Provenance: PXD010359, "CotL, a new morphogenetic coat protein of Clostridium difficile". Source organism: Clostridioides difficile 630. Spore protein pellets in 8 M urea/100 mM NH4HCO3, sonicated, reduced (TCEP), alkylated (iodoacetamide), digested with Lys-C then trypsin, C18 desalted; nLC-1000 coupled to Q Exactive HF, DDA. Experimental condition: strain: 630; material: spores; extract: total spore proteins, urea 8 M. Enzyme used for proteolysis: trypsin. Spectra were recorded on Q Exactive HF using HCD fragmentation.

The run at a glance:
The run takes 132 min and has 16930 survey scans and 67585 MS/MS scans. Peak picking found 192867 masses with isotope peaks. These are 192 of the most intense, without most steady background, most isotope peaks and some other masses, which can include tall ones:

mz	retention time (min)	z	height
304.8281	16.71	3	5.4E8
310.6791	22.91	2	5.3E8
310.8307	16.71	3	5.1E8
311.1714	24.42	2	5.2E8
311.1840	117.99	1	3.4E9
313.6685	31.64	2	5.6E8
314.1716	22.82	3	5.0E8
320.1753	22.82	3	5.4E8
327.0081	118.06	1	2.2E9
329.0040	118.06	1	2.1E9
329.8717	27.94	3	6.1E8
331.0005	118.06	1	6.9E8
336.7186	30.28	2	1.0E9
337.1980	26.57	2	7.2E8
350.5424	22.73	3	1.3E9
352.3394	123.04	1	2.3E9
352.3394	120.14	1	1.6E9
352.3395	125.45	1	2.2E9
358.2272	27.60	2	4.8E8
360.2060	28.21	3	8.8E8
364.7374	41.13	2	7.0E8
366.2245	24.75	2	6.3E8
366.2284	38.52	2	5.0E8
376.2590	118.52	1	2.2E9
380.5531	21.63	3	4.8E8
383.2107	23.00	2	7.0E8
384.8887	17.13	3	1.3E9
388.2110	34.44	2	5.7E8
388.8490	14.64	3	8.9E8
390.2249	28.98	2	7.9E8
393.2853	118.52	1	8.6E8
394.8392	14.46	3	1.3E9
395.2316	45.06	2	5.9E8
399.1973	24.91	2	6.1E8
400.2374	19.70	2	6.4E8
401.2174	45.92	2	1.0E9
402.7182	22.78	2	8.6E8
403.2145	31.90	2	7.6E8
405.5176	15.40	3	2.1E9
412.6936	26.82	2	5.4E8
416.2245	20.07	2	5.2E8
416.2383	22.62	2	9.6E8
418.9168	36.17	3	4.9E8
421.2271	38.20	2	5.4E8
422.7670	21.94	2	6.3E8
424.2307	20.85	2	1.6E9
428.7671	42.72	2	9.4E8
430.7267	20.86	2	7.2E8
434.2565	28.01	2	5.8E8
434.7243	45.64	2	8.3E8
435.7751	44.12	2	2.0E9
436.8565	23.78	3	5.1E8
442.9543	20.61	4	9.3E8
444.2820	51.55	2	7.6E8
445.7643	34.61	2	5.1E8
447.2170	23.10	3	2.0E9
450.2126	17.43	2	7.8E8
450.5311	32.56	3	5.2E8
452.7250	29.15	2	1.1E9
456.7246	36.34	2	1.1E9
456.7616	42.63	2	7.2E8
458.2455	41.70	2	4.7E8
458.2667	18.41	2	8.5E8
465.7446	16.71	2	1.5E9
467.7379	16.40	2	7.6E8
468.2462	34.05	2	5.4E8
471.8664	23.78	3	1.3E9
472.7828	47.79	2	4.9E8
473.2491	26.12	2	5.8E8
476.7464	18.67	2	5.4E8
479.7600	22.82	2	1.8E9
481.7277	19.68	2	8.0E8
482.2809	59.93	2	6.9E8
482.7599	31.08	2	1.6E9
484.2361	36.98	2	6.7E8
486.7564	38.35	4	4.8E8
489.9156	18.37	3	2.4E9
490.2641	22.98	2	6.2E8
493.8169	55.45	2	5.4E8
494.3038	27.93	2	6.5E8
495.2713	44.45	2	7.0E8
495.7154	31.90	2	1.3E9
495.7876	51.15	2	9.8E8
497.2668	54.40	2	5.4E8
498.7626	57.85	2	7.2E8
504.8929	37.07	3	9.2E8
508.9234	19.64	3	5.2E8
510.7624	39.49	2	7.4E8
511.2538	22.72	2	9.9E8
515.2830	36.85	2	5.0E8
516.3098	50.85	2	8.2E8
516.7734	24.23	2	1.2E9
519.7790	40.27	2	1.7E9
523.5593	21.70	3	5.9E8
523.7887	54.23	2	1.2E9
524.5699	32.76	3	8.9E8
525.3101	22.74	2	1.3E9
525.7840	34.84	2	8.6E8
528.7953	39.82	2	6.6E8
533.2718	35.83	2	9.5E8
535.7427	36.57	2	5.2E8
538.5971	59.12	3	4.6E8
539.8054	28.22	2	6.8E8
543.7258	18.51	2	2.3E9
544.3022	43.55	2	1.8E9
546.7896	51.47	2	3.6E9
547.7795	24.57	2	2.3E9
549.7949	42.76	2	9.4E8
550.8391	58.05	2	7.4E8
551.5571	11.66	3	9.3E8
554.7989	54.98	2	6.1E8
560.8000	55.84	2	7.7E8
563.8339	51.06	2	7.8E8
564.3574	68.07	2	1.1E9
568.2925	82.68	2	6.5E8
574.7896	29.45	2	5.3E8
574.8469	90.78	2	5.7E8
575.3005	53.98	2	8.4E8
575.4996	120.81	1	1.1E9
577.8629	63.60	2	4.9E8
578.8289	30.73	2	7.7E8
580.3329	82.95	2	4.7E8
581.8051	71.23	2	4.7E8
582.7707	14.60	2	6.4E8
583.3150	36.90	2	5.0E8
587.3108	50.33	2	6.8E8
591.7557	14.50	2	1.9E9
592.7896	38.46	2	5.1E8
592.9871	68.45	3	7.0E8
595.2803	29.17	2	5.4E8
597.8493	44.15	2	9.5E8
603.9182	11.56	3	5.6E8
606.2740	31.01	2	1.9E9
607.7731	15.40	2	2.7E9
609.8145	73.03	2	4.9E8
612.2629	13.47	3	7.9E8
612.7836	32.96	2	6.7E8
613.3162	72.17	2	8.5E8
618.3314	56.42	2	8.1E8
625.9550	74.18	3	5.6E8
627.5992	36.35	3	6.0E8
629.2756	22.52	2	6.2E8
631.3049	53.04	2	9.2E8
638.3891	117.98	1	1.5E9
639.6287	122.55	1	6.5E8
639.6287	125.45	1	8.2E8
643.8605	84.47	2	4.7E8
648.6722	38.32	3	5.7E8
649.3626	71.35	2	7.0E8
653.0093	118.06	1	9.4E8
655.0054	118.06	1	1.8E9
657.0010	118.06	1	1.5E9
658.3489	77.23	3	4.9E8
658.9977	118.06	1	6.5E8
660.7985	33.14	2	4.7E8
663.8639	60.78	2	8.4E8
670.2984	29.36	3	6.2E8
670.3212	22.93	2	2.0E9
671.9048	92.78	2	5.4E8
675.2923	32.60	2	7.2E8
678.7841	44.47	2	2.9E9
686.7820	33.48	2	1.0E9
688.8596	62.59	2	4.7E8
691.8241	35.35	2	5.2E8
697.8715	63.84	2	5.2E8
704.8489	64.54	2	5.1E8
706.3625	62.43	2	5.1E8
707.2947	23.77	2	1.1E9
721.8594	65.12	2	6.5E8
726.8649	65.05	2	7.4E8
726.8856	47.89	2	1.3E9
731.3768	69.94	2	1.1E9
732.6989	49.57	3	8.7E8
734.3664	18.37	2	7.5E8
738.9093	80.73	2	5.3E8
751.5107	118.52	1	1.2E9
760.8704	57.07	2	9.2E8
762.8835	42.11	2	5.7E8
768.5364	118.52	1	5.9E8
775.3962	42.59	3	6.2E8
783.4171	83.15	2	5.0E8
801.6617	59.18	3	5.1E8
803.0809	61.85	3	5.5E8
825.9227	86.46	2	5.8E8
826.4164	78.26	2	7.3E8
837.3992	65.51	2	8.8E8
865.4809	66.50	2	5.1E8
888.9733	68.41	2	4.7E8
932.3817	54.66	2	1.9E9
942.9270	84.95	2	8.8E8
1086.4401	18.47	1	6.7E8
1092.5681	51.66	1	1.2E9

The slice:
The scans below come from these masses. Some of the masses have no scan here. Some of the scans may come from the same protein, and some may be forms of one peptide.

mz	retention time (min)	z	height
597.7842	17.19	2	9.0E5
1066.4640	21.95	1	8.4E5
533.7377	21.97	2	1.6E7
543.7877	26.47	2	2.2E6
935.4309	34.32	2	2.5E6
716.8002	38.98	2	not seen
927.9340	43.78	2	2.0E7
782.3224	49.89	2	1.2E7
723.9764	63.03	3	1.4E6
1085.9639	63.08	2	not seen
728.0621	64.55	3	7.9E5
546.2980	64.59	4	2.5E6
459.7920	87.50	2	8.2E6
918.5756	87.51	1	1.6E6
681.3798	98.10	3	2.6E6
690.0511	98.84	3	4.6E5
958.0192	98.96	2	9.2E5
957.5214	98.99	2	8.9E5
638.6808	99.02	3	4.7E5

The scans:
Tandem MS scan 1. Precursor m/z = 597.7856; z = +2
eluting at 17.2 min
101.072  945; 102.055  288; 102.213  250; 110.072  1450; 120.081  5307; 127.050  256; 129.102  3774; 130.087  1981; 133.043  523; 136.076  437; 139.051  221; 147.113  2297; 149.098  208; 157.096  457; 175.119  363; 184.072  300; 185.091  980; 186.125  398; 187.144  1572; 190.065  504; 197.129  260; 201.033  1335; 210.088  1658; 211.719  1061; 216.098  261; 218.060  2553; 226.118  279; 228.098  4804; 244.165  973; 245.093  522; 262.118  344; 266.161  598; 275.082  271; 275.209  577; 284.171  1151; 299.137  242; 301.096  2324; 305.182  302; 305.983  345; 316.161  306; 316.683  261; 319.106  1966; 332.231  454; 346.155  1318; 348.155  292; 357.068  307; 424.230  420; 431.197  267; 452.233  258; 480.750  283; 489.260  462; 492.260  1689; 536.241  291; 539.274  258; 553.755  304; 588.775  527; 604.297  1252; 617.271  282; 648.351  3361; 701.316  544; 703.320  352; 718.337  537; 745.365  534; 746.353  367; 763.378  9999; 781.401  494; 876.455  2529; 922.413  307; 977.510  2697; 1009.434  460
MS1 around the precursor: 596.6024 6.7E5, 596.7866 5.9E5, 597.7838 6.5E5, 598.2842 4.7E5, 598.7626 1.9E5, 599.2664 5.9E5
Ion assignments: 129.102 y1-H2O | 130.087 y1-NH3 | 133.043 immonium C(cam) | 147.113 y1 | 157.096 int(GV) | 186.125 int(GK) | 190.065 a2 | 218.060 b2 | 275.209 y2 | 301.096 b3-H2O | 316.161 y6-NH3^2 | 319.106 b3 | 332.231 y3 | 346.155 int(C[+57.0215]GK) | 480.750 y9-NH3^2 | 489.260 y9^2 | 492.260 y4 | 588.775 precursor-H2O^2 | 648.351 y6 | 746.353 y7-NH3 | 763.378 y7 | 876.455 y8 | 977.510 y9
Ranked matches: {"GC[+57.0215]TIN[+0.9840]GVC[+57.0215]GKK": "99%"}

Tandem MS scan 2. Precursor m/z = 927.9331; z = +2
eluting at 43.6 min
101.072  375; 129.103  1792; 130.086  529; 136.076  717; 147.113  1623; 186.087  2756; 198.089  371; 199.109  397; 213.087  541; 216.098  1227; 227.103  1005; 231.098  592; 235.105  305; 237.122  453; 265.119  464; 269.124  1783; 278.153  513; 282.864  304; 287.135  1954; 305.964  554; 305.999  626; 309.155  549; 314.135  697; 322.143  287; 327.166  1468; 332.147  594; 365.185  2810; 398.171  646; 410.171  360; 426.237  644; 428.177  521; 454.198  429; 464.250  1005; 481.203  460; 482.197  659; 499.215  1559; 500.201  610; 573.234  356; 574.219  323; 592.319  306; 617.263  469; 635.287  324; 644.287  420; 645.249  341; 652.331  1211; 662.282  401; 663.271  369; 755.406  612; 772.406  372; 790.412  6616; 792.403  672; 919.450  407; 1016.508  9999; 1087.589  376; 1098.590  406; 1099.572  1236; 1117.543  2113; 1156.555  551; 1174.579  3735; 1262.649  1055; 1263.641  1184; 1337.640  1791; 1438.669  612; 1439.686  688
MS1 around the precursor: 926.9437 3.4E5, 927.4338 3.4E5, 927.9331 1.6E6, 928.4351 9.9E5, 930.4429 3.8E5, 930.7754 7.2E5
Ion assignments: 101.072 immonium Q | 129.103 y1-H2O | 130.086 y1-NH3 | 136.076 immonium Y | 147.113 y1 | 186.087 b2 | 198.089 int(NT-H2O) | 199.109 int(TP) | 213.087 int(TE-H2O) | 216.098 int(NT) | 227.103 int(PE) | 231.098 int(TE) | 237.122 int(TY-CO) | 265.119 int(TY) | 269.124 b3-H2O | 278.153 y2 | 287.135 b3 | 309.155 int(PTQ-H2O) | 314.135 int(TET-H2O) | 327.166 int(PTQ) | 332.147 int(TET) | 365.185 y3 | 398.171 b4-H2O | 426.237 int(PTQV) | 464.250 y4 | 499.215 b5-H2O | 500.201 b5-NH3 | 652.331 int(PEPTQV) | 662.282 b6-H2O | 772.406 y7-H2O | 790.412 y7 | 919.450 y8 | 1016.508 y9 | 1117.543 y10 | 1156.555 y11-H2O | 1174.579 y11 | 1337.640 y12
Ranked matches: {"ANTETYGTPEPTQVSMK at M+1": "99%"}

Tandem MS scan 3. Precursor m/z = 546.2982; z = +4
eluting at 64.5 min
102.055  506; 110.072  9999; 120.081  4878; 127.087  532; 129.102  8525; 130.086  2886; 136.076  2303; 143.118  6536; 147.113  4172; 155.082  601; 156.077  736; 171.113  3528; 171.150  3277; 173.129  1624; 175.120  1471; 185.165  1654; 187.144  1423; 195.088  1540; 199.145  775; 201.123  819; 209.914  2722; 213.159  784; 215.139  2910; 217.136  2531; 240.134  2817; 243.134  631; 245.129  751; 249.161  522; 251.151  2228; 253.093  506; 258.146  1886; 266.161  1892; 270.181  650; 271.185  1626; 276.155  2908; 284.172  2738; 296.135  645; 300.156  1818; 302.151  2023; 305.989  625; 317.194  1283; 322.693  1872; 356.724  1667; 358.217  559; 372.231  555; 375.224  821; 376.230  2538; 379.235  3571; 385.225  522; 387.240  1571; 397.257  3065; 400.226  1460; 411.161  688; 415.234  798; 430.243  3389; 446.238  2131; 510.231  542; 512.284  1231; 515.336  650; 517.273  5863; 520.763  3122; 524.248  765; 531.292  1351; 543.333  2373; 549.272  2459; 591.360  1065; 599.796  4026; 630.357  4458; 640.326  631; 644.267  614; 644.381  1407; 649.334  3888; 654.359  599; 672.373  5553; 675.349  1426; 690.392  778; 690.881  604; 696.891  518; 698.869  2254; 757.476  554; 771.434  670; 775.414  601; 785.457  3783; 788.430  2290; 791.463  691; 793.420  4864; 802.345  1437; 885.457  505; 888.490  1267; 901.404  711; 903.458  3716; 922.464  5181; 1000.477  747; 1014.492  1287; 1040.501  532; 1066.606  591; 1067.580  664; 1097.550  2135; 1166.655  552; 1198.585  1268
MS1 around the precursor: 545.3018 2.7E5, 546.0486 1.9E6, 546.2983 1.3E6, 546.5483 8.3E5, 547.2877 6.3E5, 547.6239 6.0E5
Ion assignments: 102.055 immonium E | 110.072 immonium H | 120.081 immonium F | 129.102 y1-H2O | 130.086 y1-NH3 | 136.076 immonium Y | 147.113 y1 | 215.139 a2 | 240.134 int(VTG-H2O) | 243.134 b2 | 258.146 int(VTG) | 266.161 y2-H2O | 284.172 y2 | 296.135 int(TGH) | 302.151 int(GPF) | 397.257 y3 | 411.161 int(TGHD) | 415.234 int(GPFI) | 430.243 int(KGPF) | 512.284 y4 | 520.763 y8^2 | 549.272 y9^2 | 599.796 y10^2 | 640.326 y11-H2O^2 | 644.381 a6 | 649.334 y11^2 | 654.359 b6-H2O | 672.373 b6 | 675.349 y5 | 698.869 y12^2 | 785.457 b7 | 788.430 y6 | 903.458 y7 | 1198.585 y10
Ranked matches: {"IEKGPFIVVTGHDLYDLHK at M+1": "99%"}

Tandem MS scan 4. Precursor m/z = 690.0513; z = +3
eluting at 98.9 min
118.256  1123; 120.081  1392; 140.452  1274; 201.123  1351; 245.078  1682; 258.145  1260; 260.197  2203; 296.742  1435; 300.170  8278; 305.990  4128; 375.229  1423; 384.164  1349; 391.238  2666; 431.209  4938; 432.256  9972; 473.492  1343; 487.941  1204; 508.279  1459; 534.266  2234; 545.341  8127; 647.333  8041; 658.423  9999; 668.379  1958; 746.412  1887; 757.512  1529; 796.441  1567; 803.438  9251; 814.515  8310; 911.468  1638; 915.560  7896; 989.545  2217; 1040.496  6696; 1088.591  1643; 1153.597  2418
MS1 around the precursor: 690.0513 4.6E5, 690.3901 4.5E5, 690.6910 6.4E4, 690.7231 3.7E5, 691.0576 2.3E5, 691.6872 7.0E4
Ion assignments: 201.123 int(LS) | 245.078 int(DE) | 258.145 int(TGV) | 375.229 y3 | 432.256 y4 | 545.341 y5 | 647.333 b13-H2O^2 | 658.423 y6 | 668.379 b7 | 796.441 b8 | 814.515 y8 | 911.468 b9 | 915.560 y9 | 1040.496 b10 | 1153.597 b11
Ranked matches: {"[+26.0157]-KGGTANLQDELTGVLIGLSR": "30%"}

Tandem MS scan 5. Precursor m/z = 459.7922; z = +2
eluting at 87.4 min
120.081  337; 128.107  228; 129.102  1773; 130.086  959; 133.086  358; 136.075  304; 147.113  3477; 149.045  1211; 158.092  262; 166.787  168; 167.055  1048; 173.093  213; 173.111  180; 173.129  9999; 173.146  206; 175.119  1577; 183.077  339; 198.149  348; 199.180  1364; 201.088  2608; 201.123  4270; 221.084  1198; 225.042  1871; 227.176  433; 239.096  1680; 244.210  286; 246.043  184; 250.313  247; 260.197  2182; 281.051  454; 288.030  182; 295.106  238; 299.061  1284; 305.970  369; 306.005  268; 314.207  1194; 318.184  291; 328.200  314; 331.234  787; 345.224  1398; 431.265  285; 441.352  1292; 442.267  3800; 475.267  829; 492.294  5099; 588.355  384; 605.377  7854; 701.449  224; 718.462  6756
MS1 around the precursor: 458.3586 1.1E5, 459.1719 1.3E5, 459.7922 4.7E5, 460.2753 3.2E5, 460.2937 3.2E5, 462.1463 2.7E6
Ion assignments: 120.081 immonium F | 158.092 y1-NH3 | 173.129 a2 | 175.119 y1 | 199.180 int(LI-CO) | 201.123 b2 | 227.176 int(LI) | 314.207 b3 | 318.184 int(LFG) | 328.200 y3-NH3 | 345.224 y3 | 431.265 int(ILFG) | 475.267 y4-NH3 | 492.294 y4 | 588.355 y5-NH3 | 605.377 y5 | 718.462 y6
Ranked matches: {"SLILFGLR": "99%"}

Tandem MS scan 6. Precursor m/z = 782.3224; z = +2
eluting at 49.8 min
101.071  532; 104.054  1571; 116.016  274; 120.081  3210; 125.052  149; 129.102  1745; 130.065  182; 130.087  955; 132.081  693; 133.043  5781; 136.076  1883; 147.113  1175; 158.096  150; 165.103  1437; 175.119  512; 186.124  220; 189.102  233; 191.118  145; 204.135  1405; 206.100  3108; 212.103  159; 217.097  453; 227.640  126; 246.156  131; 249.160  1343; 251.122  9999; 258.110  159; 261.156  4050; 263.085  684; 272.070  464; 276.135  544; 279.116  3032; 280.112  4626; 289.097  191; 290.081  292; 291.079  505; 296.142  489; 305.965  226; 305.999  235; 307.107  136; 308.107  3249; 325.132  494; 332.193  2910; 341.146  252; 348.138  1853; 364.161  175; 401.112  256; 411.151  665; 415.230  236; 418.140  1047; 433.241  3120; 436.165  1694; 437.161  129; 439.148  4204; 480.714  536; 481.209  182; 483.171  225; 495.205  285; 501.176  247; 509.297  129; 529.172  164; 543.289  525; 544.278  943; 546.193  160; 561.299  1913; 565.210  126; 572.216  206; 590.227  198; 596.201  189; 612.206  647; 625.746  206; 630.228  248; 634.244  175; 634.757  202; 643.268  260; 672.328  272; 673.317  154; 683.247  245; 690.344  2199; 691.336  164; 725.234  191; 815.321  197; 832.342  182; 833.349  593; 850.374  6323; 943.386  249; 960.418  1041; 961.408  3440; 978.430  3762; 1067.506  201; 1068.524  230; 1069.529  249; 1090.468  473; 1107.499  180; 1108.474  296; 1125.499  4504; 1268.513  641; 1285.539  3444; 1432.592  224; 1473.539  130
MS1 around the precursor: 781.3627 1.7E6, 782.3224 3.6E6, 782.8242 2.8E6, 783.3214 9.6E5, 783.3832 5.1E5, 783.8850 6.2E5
Ion assignments: 101.071 immonium Q | 104.054 immonium M | 120.081 immonium F | 129.102 y1-H2O | 130.087 y1-NH3 | 133.043 immonium C(cam) | 147.113 y1 | 186.124 y2-H2O | 204.135 y2 | 251.122 a2 | 258.110 int(EQ) | 261.156 y3 | 272.070 int(C[+57.0215]E-H2O) | 276.135 int(FQ) | 279.116 b2 | 280.112 int(FC[+57.0215]-CO) | 289.097 int(QC[+57.0215]) | 290.081 int(C[+57.0215]E) | 308.107 int(FC[+57.0215]) | 332.193 y4 | 411.151 a3 | 415.230 y5-H2O | 418.140 int(QC[+57.0215]E) | 433.241 y5 | 436.165 int(C[+57.0215]FQ) | 439.148 b3 | 480.714 y9-H2O^2 | 481.209 y9-NH3^2 | 543.289 y6-H2O | 544.278 y6-NH3 | 561.299 y6 | 565.210 int(FQC[+57.0215]E) | 634.757 y11-NH3^2 | 643.268 y11^2 | 672.328 y7-H2O | 673.317 y7-NH3 | 690.344 y7 | 833.349 y8-NH3 | 850.374 y8 | 960.418 y9-H2O | 961.408 y9-NH3 | 978.430 y9 | 1107.499 y10-H2O | 1108.474 y10-NH3 | 1125.499 y10 | 1268.513 y11-NH3 | 1285.539 y11 | 1432.592 y12
Ranked matches: {"MFC[+57.0215]FQC[+57.0215]EQTAGGK": "99%"}

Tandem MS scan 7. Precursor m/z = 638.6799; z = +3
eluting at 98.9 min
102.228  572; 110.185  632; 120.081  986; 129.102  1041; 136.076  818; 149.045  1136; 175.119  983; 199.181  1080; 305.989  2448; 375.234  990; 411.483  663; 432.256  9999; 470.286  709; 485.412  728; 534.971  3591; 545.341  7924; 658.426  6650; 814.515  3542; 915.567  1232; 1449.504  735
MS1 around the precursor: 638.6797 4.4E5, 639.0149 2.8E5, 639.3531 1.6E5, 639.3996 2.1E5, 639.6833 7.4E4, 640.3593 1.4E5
Ion assignments: 175.119 y1 | 375.234 y3 | 432.256 y4 | 545.341 y5 | 658.426 y6 | 814.515 y8 | 915.567 y9
Ranked matches: {"GGTANLQDELTGVLIGLSR": "90%"}

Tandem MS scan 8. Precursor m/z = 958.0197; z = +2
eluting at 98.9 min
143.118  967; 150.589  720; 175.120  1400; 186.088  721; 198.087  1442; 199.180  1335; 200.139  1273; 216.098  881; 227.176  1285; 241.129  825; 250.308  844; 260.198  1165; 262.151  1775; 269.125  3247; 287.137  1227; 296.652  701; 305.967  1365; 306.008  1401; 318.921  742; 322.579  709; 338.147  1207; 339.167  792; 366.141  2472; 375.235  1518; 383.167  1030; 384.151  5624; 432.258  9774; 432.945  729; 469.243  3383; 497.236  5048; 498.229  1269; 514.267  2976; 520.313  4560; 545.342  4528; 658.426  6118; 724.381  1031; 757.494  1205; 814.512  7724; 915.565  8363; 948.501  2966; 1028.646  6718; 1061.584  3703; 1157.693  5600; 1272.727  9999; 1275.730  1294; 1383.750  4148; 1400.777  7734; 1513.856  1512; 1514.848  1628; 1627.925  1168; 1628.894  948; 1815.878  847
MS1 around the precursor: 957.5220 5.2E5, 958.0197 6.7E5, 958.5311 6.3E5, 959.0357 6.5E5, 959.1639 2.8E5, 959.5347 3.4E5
Ion assignments: 175.120 y1 | 186.088 int(AN) | 198.087 b3-H2O | 199.180 int(LI-CO) | 216.098 b3 | 227.176 int(LI) | 262.151 y2 | 269.125 b4-H2O | 287.137 b4 | 375.235 y3 | 383.167 b5-H2O | 384.151 b5-NH3 | 432.258 y4 | 497.236 b6-NH3 | 514.267 b6 | 545.342 y5 | 658.426 y6 | 757.494 y7 | 814.512 y8 | 915.565 y9 | 1028.646 y10 | 1157.693 y11 | 1272.727 y12 | 1383.750 y13-NH3 | 1400.777 y13 | 1513.856 y14 | 1514.848 y14+i
Ranked matches: {"GGTANLQDELTGVLIGLSR at M+1": "99%"}

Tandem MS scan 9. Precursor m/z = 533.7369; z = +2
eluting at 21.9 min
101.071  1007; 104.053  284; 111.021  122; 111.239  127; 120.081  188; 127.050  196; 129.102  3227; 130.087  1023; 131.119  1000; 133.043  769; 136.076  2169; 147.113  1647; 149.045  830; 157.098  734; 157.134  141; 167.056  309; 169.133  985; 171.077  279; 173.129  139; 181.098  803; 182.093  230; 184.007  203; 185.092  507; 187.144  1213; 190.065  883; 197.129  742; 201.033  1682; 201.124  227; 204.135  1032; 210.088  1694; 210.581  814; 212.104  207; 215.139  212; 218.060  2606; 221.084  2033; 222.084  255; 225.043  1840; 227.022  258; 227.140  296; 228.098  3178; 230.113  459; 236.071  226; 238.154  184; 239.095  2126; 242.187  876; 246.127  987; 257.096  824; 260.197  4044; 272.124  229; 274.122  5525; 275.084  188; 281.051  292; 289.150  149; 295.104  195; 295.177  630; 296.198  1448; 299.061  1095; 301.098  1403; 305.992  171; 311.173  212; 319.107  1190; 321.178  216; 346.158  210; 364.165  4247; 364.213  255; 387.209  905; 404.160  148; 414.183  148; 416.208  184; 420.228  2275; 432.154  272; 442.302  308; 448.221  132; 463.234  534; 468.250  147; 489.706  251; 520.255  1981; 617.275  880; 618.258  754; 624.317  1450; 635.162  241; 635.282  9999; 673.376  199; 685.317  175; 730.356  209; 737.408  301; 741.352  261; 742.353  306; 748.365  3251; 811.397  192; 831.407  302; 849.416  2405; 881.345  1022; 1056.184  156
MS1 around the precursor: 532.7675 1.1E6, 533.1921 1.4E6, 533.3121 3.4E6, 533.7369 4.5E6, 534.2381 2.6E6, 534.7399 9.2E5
Relative to scan 1, the neutral mass is about 128.10 Da lighter. Shared peaks include scan 1's b2, b3 and y1. Shifted by that mass: scan 1's y3 to 204.135 (y2 here), y4 to 364.165 (y3 here), y6 to 520.255 (y5 here), y7 to 635.282 (y6 here), y8 to 748.365 (y7 here).
Ion assignments: 129.102 y1-H2O | 130.087 y1-NH3 | 133.043 immonium C(cam) | 147.113 y1 | 190.065 a2 | 204.135 y2 | 218.060 b2 | 272.124 int(N[+0.9840]GV) | 301.098 b3-H2O | 319.107 b3 | 364.165 y3 | 414.183 b4-H2O | 416.208 y8-H2O^2 | 432.154 int(N[+0.9840]GVC[+57.0215]) | 463.234 y4 | 520.255 y5 | 618.258 y6-NH3 | 635.282 y6 | 748.365 y7 | 831.407 y8-H2O | 849.416 y8
Ranked matches: {"GC[+57.0215]TIN[+0.9840]GVC[+57.0215]GK": "99%"}

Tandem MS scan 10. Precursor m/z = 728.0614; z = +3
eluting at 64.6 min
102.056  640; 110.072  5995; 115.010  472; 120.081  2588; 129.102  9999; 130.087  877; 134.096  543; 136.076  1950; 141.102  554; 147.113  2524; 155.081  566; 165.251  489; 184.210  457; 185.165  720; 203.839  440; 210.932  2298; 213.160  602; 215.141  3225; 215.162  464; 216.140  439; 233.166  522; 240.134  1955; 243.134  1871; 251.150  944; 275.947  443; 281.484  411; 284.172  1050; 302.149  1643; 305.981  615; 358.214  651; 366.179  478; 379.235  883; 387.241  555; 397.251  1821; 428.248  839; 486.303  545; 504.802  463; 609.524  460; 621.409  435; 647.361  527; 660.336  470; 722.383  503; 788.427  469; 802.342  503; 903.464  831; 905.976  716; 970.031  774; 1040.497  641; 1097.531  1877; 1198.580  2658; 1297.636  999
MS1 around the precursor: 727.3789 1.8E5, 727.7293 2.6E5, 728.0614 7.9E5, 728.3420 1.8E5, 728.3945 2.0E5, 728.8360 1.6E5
Ion assignments: 102.056 immonium E | 110.072 immonium H | 120.081 immonium F | 129.102 y1-H2O | 130.087 y1-NH3 | 136.076 immonium Y | 147.113 y1 | 155.081 int(GP) | 185.165 int(IV-CO) | 213.160 int(IV) | 215.141 a2 | 243.134 b2 | 251.150 int(LH) | 284.172 y2 | 302.149 int(GPF) | 358.214 int(PFI) | 366.179 int(HDL) | 397.251 y3 | 428.248 b4 | 788.427 y6 | 903.464 y7 | 905.976 y16^2 | 970.031 y17^2 | 1040.497 y8 | 1097.531 y9 | 1198.580 y10 | 1297.636 y11
Ranked matches: {"IEKGPFIVVTGHDLYDLHK at M+1": "99%"}

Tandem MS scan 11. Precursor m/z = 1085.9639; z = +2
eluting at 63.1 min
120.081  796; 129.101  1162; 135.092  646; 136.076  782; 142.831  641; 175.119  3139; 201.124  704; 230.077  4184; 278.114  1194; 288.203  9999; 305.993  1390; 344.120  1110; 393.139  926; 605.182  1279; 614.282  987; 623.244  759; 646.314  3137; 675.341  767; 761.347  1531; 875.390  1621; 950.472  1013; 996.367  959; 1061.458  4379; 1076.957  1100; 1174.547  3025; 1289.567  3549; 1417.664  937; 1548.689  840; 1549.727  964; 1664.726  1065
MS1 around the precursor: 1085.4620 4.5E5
Ion assignments: 136.076 immonium Y | 175.119 y1 | 230.077 b2 | 278.114 int(NY) | 288.203 y2 | 344.120 b3 | 393.139 int(DNY) | 605.182 b5-NH3 | 646.314 y5 | 761.347 y6 | 875.390 y7 | 996.367 b8 | 1061.458 y8 | 1076.957 precursor-NH3^2 | 1174.547 y9 | 1289.567 y10 | 1417.664 y11 | 1548.689 y12
Ranked matches: {"NDNYDMKDLWNDNEDIR at M+1": "99%"}

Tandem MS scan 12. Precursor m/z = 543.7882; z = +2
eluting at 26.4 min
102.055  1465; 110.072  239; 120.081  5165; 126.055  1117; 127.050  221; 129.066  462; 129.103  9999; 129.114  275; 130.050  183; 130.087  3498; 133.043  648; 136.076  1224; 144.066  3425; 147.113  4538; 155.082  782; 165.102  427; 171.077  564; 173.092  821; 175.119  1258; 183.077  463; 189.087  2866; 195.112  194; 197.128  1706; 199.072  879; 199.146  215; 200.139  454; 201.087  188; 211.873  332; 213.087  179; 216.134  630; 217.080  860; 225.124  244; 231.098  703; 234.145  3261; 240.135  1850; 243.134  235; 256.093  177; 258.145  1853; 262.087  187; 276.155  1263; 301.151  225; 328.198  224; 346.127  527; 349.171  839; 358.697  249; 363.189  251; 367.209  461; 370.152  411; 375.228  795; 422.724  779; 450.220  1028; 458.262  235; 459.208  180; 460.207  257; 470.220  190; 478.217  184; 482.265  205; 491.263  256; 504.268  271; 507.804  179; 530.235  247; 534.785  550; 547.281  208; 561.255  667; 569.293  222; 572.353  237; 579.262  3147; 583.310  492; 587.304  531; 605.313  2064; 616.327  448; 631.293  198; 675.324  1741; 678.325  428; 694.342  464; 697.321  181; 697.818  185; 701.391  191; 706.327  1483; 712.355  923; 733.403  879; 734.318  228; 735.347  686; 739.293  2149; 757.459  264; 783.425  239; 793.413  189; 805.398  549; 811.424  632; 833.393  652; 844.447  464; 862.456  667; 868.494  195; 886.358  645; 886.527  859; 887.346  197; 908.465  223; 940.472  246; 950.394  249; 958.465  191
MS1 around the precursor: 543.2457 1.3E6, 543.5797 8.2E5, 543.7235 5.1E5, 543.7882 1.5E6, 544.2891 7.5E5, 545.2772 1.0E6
Ion assignments: 102.055 immonium E | 129.103 y1-H2O | 130.087 y1-NH3 | 147.113 y1 | 197.128 a2 | 225.124 b2 | 258.145 y2-H2O | 276.155 y2 | 358.697 y6-NH3^2 | 367.209 y6^2 | 375.228 y3 | 422.724 y7-H2O^2 | 458.262 int(KTEV) | 459.208 int(TEVE) | 482.265 b4 | 504.268 y4 | 534.785 precursor-H2O^2 | 583.310 b5 | 587.304 y5-H2O | 605.313 y5 | 694.342 b6-H2O | 712.355 b6 | 733.403 y6 | 783.425 a7 | 793.413 b7-H2O | 811.424 b7 | 844.447 y7-H2O | 862.456 y7 | 940.472 b8
Ranked matches: {"[-17.0265]-QIEKTEVEK": "99%"}

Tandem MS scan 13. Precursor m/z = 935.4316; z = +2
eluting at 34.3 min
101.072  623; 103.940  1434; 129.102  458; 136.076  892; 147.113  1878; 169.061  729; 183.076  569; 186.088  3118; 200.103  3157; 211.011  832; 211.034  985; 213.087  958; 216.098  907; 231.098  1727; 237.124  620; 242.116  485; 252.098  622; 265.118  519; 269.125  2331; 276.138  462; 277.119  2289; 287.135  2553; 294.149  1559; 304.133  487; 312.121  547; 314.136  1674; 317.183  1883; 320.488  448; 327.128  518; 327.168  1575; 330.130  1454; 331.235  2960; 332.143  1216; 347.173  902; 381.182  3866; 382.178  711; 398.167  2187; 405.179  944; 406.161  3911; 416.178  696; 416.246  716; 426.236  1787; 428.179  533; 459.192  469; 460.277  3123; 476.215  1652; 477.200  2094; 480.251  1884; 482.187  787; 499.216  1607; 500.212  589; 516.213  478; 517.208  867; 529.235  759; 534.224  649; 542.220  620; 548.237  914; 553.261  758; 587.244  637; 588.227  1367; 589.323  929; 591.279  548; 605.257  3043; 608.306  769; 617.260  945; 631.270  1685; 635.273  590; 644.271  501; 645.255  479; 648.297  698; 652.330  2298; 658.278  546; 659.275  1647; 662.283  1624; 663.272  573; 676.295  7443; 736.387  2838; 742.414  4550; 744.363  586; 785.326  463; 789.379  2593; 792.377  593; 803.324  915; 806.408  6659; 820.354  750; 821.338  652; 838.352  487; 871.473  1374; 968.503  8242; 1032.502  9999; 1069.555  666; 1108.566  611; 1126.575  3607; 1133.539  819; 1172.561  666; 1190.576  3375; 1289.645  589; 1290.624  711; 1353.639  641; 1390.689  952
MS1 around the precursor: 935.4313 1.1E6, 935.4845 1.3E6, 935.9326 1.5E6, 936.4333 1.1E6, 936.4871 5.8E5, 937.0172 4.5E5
Ion assignments: 101.072 immonium Q | 129.102 y1-H2O | 136.076 immonium Y | 147.113 y1 | 169.061 b2-NH3 | 186.088 b2 | 269.125 b3-H2O | 276.138 y2-H2O | 277.119 y2-NH3 | 287.135 b3 | 294.149 y2 | 314.136 int(TET-H2O) | 317.183 y3-CH4SO | 327.168 int(PTQ) | 332.143 int(TET) | 381.182 y3 | 398.167 b4-H2O | 416.178 b4 | 426.236 int(PTQV) | 480.251 y4 | 499.216 b5-H2O | 553.261 int(PEPTQ) | 591.279 y5-NH3 | 608.306 y5 | 652.330 int(PEPTQV) | 662.283 b6-H2O | 663.272 b6-NH3 | 742.414 y7-CH4SO | 789.379 y7-NH3 | 792.377 y14^2 | 806.408 y7 | 820.354 b8-H2O | 821.338 b8-NH3 | 838.352 b8 | 968.503 y9-CH4SO | 1032.502 y9 | 1069.555 y10-CH4SO | 1126.575 y11-CH4SO | 1133.539 y10 | 1172.561 y11-H2O | 1190.576 y11 | 1289.645 y12-CH4SO | 1353.639 y12 | 1390.689 y13-CH4SO
Ranked matches: {"ANTETYGTPEPTQVSM[+15.9949]K": "99%"}

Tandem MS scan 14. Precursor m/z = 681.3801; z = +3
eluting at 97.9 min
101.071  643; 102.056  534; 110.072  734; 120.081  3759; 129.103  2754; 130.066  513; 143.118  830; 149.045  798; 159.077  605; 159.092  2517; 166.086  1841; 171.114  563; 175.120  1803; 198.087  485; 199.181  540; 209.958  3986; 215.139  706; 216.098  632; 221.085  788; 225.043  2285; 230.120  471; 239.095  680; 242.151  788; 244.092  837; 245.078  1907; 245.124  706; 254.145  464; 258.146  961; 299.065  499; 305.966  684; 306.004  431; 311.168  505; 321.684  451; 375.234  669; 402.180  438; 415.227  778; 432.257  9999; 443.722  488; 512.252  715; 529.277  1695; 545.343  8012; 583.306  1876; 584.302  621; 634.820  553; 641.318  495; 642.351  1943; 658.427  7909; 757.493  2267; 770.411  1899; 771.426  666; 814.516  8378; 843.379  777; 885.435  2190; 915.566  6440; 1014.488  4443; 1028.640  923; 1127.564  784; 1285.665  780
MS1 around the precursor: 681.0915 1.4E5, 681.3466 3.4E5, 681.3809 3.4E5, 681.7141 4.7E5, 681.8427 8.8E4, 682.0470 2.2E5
Relative to scan 7, this peptide measures about 128.10 Da heavier. Shared peaks include scan 7's y1, y3, y4, y5, y6, y8 and y9.
Ion assignments: 101.071 immonium Q | 102.056 immonium E | 143.118 int(IG-CO) | 159.077 int(GT) | 171.114 int(IG) | 175.120 y1 | 198.087 int(GGT-H2O) | 215.139 int(LT) | 216.098 int(GGT) | 242.151 int(LQ) | 244.092 int(QD) | 245.078 int(DE) | 245.124 y2-NH3 | 258.146 int(TGV) | 321.684 b7^2 | 375.234 y3 | 415.227 b5 | 432.257 y4 | 512.252 b6-NH3 | 529.277 b6 | 545.343 y5 | 634.820 b13-NH3^2 | 642.351 b7 | 658.427 y6 | 757.493 y7 | 770.411 b8 | 814.516 y8 | 885.435 b9 | 915.566 y9 | 1014.488 b10 | 1028.640 y10 | 1127.564 b11
Ranked matches: {"KGGTANLQDELTGVLIGLSR": "99%"}

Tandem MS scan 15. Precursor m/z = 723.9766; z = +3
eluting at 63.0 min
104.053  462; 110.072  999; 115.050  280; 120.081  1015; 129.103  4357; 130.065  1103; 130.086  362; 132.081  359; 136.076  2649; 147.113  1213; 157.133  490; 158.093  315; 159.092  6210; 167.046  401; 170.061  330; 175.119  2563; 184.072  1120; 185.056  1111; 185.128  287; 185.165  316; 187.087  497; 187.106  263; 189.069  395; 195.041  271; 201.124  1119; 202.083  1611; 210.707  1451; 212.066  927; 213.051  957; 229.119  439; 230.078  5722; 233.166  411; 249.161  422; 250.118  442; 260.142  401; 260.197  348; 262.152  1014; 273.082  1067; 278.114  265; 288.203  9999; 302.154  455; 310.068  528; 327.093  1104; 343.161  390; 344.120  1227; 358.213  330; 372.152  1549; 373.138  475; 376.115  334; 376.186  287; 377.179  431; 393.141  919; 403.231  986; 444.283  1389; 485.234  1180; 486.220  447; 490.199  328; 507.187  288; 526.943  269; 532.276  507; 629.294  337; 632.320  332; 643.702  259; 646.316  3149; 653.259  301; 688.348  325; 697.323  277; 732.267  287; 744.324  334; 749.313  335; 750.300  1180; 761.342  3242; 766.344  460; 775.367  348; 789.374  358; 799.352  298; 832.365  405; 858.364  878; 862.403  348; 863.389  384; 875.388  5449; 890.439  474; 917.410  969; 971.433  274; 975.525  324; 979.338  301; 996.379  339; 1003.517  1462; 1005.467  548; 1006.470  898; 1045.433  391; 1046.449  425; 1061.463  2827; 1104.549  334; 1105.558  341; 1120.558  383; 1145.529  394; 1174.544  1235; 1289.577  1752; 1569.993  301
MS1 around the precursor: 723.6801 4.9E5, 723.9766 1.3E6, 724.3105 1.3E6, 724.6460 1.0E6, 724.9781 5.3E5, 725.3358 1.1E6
Ion assignments: 104.053 immonium M | 136.076 immonium Y | 158.093 y1-NH3 | 159.092 immonium W | 175.119 y1 | 201.124 int(DL-CO) | 202.083 a2 | 212.066 b2-H2O | 213.051 b2-NH3 | 229.119 int(DL) | 230.078 b2 | 250.118 int(NY-CO) | 260.142 int(MK) | 278.114 int(NY) | 288.203 y2 | 327.093 b3-NH3 | 344.120 b3 | 393.141 int(DNY) | 403.231 y3 | 490.199 int(DMKD) | 507.187 b4 | 532.276 y4 | 629.294 y5-NH3 | 646.316 y5 | 744.324 y6-NH3 | 761.342 y6 | 766.344 y12-NH3^2 | 832.365 y13^2 | 858.364 y7-NH3 | 875.388 y7 | 979.338 b8-NH3 | 996.379 b8 | 1061.463 y8 | 1174.544 y9 | 1289.577 y10
Ranked matches: {"NDNYDMKDLWNDNEDIR": "99%"}

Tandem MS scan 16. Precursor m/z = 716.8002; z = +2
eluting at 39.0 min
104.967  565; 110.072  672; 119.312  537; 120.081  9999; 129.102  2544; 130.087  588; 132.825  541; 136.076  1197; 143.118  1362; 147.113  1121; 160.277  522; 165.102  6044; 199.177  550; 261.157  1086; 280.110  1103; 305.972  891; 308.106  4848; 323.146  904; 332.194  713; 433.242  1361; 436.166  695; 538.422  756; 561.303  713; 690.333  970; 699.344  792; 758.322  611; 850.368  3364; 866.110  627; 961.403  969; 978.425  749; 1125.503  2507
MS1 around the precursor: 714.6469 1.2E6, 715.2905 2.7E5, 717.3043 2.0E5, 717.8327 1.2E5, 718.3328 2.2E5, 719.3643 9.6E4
Against scan 6, this peptide measures about 131.04 Da lighter. The peaks in common include that scan's y3, y4, y5, y6, y7, y8, y9 and y10. Moved by the same mass: that scan's b3 to 308.106 (b2 here).
Ion assignments: 120.081 immonium F | 129.102 y1-H2O | 130.087 y1-NH3 | 147.113 y1 | 261.157 y3 | 280.110 a2 | 308.106 b2 | 332.194 y4 | 433.242 y5 | 436.166 int(C[+57.0215]FQ) | 561.303 y6 | 690.333 y7 | 850.368 y8 | 961.403 y9-NH3 | 978.425 y9 | 1125.503 y10
Ranked matches: {"FC[+57.0215]FQC[+57.0215]EQTAGGK": "99%"}

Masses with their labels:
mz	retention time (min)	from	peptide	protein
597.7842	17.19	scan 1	GC[+57.0215]TIN[+0.9840]GVC[+57.0215]GKK	hcp
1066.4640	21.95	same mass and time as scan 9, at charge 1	GC[+57.0215]TIN[+0.9840]GVC[+57.0215]GK	hcp
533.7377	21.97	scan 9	GC[+57.0215]TIN[+0.9840]GVC[+57.0215]GK	hcp
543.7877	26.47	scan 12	[-17.0265]-QIEKTEVEK	hcp
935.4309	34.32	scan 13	ANTETYGTPEPTQVSM[+15.9949]K	hcp
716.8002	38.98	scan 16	FC[+57.0215]FQC[+57.0215]EQTAGGK	hcp
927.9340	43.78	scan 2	ANTETYGTPEPTQVSMK at M+1	hcp
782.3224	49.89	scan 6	MFC[+57.0215]FQC[+57.0215]EQTAGGK	hcp
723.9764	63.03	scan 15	NDNYDMKDLWNDNEDIR	hcp
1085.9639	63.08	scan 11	NDNYDMKDLWNDNEDIR at M+1	hcp
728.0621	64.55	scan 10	IEKGPFIVVTGHDLYDLHK at M+1	hcp
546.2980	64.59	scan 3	IEKGPFIVVTGHDLYDLHK at M+1	hcp
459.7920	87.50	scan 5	SLILFGLR	hcp
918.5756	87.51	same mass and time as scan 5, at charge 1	SLILFGLR	hcp
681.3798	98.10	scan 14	KGGTANLQDELTGVLIGLSR	hcp
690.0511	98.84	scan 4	[+26.0157]-KGGTANLQDELTGVLIGLSR (only a guess)	hcp, if the peptide is right
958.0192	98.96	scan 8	GGTANLQDELTGVLIGLSR at M+1	hcp
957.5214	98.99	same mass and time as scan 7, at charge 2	GGTANLQDELTGVLIGLSR	hcp
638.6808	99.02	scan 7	GGTANLQDELTGVLIGLSR	hcp

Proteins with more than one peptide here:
- Scans 1, 2, 3, 5, 6, 7, 8, 9, 10, 11, 12, 13, 14, 15 and 16: 11 peptides of Hydroxylamine reductase (hcp, Q185V5). These scans cover residues 4-46, 84-92, 109-125, 129-136 and 196-231 of its 530 residues. Scan 4 may belong here too.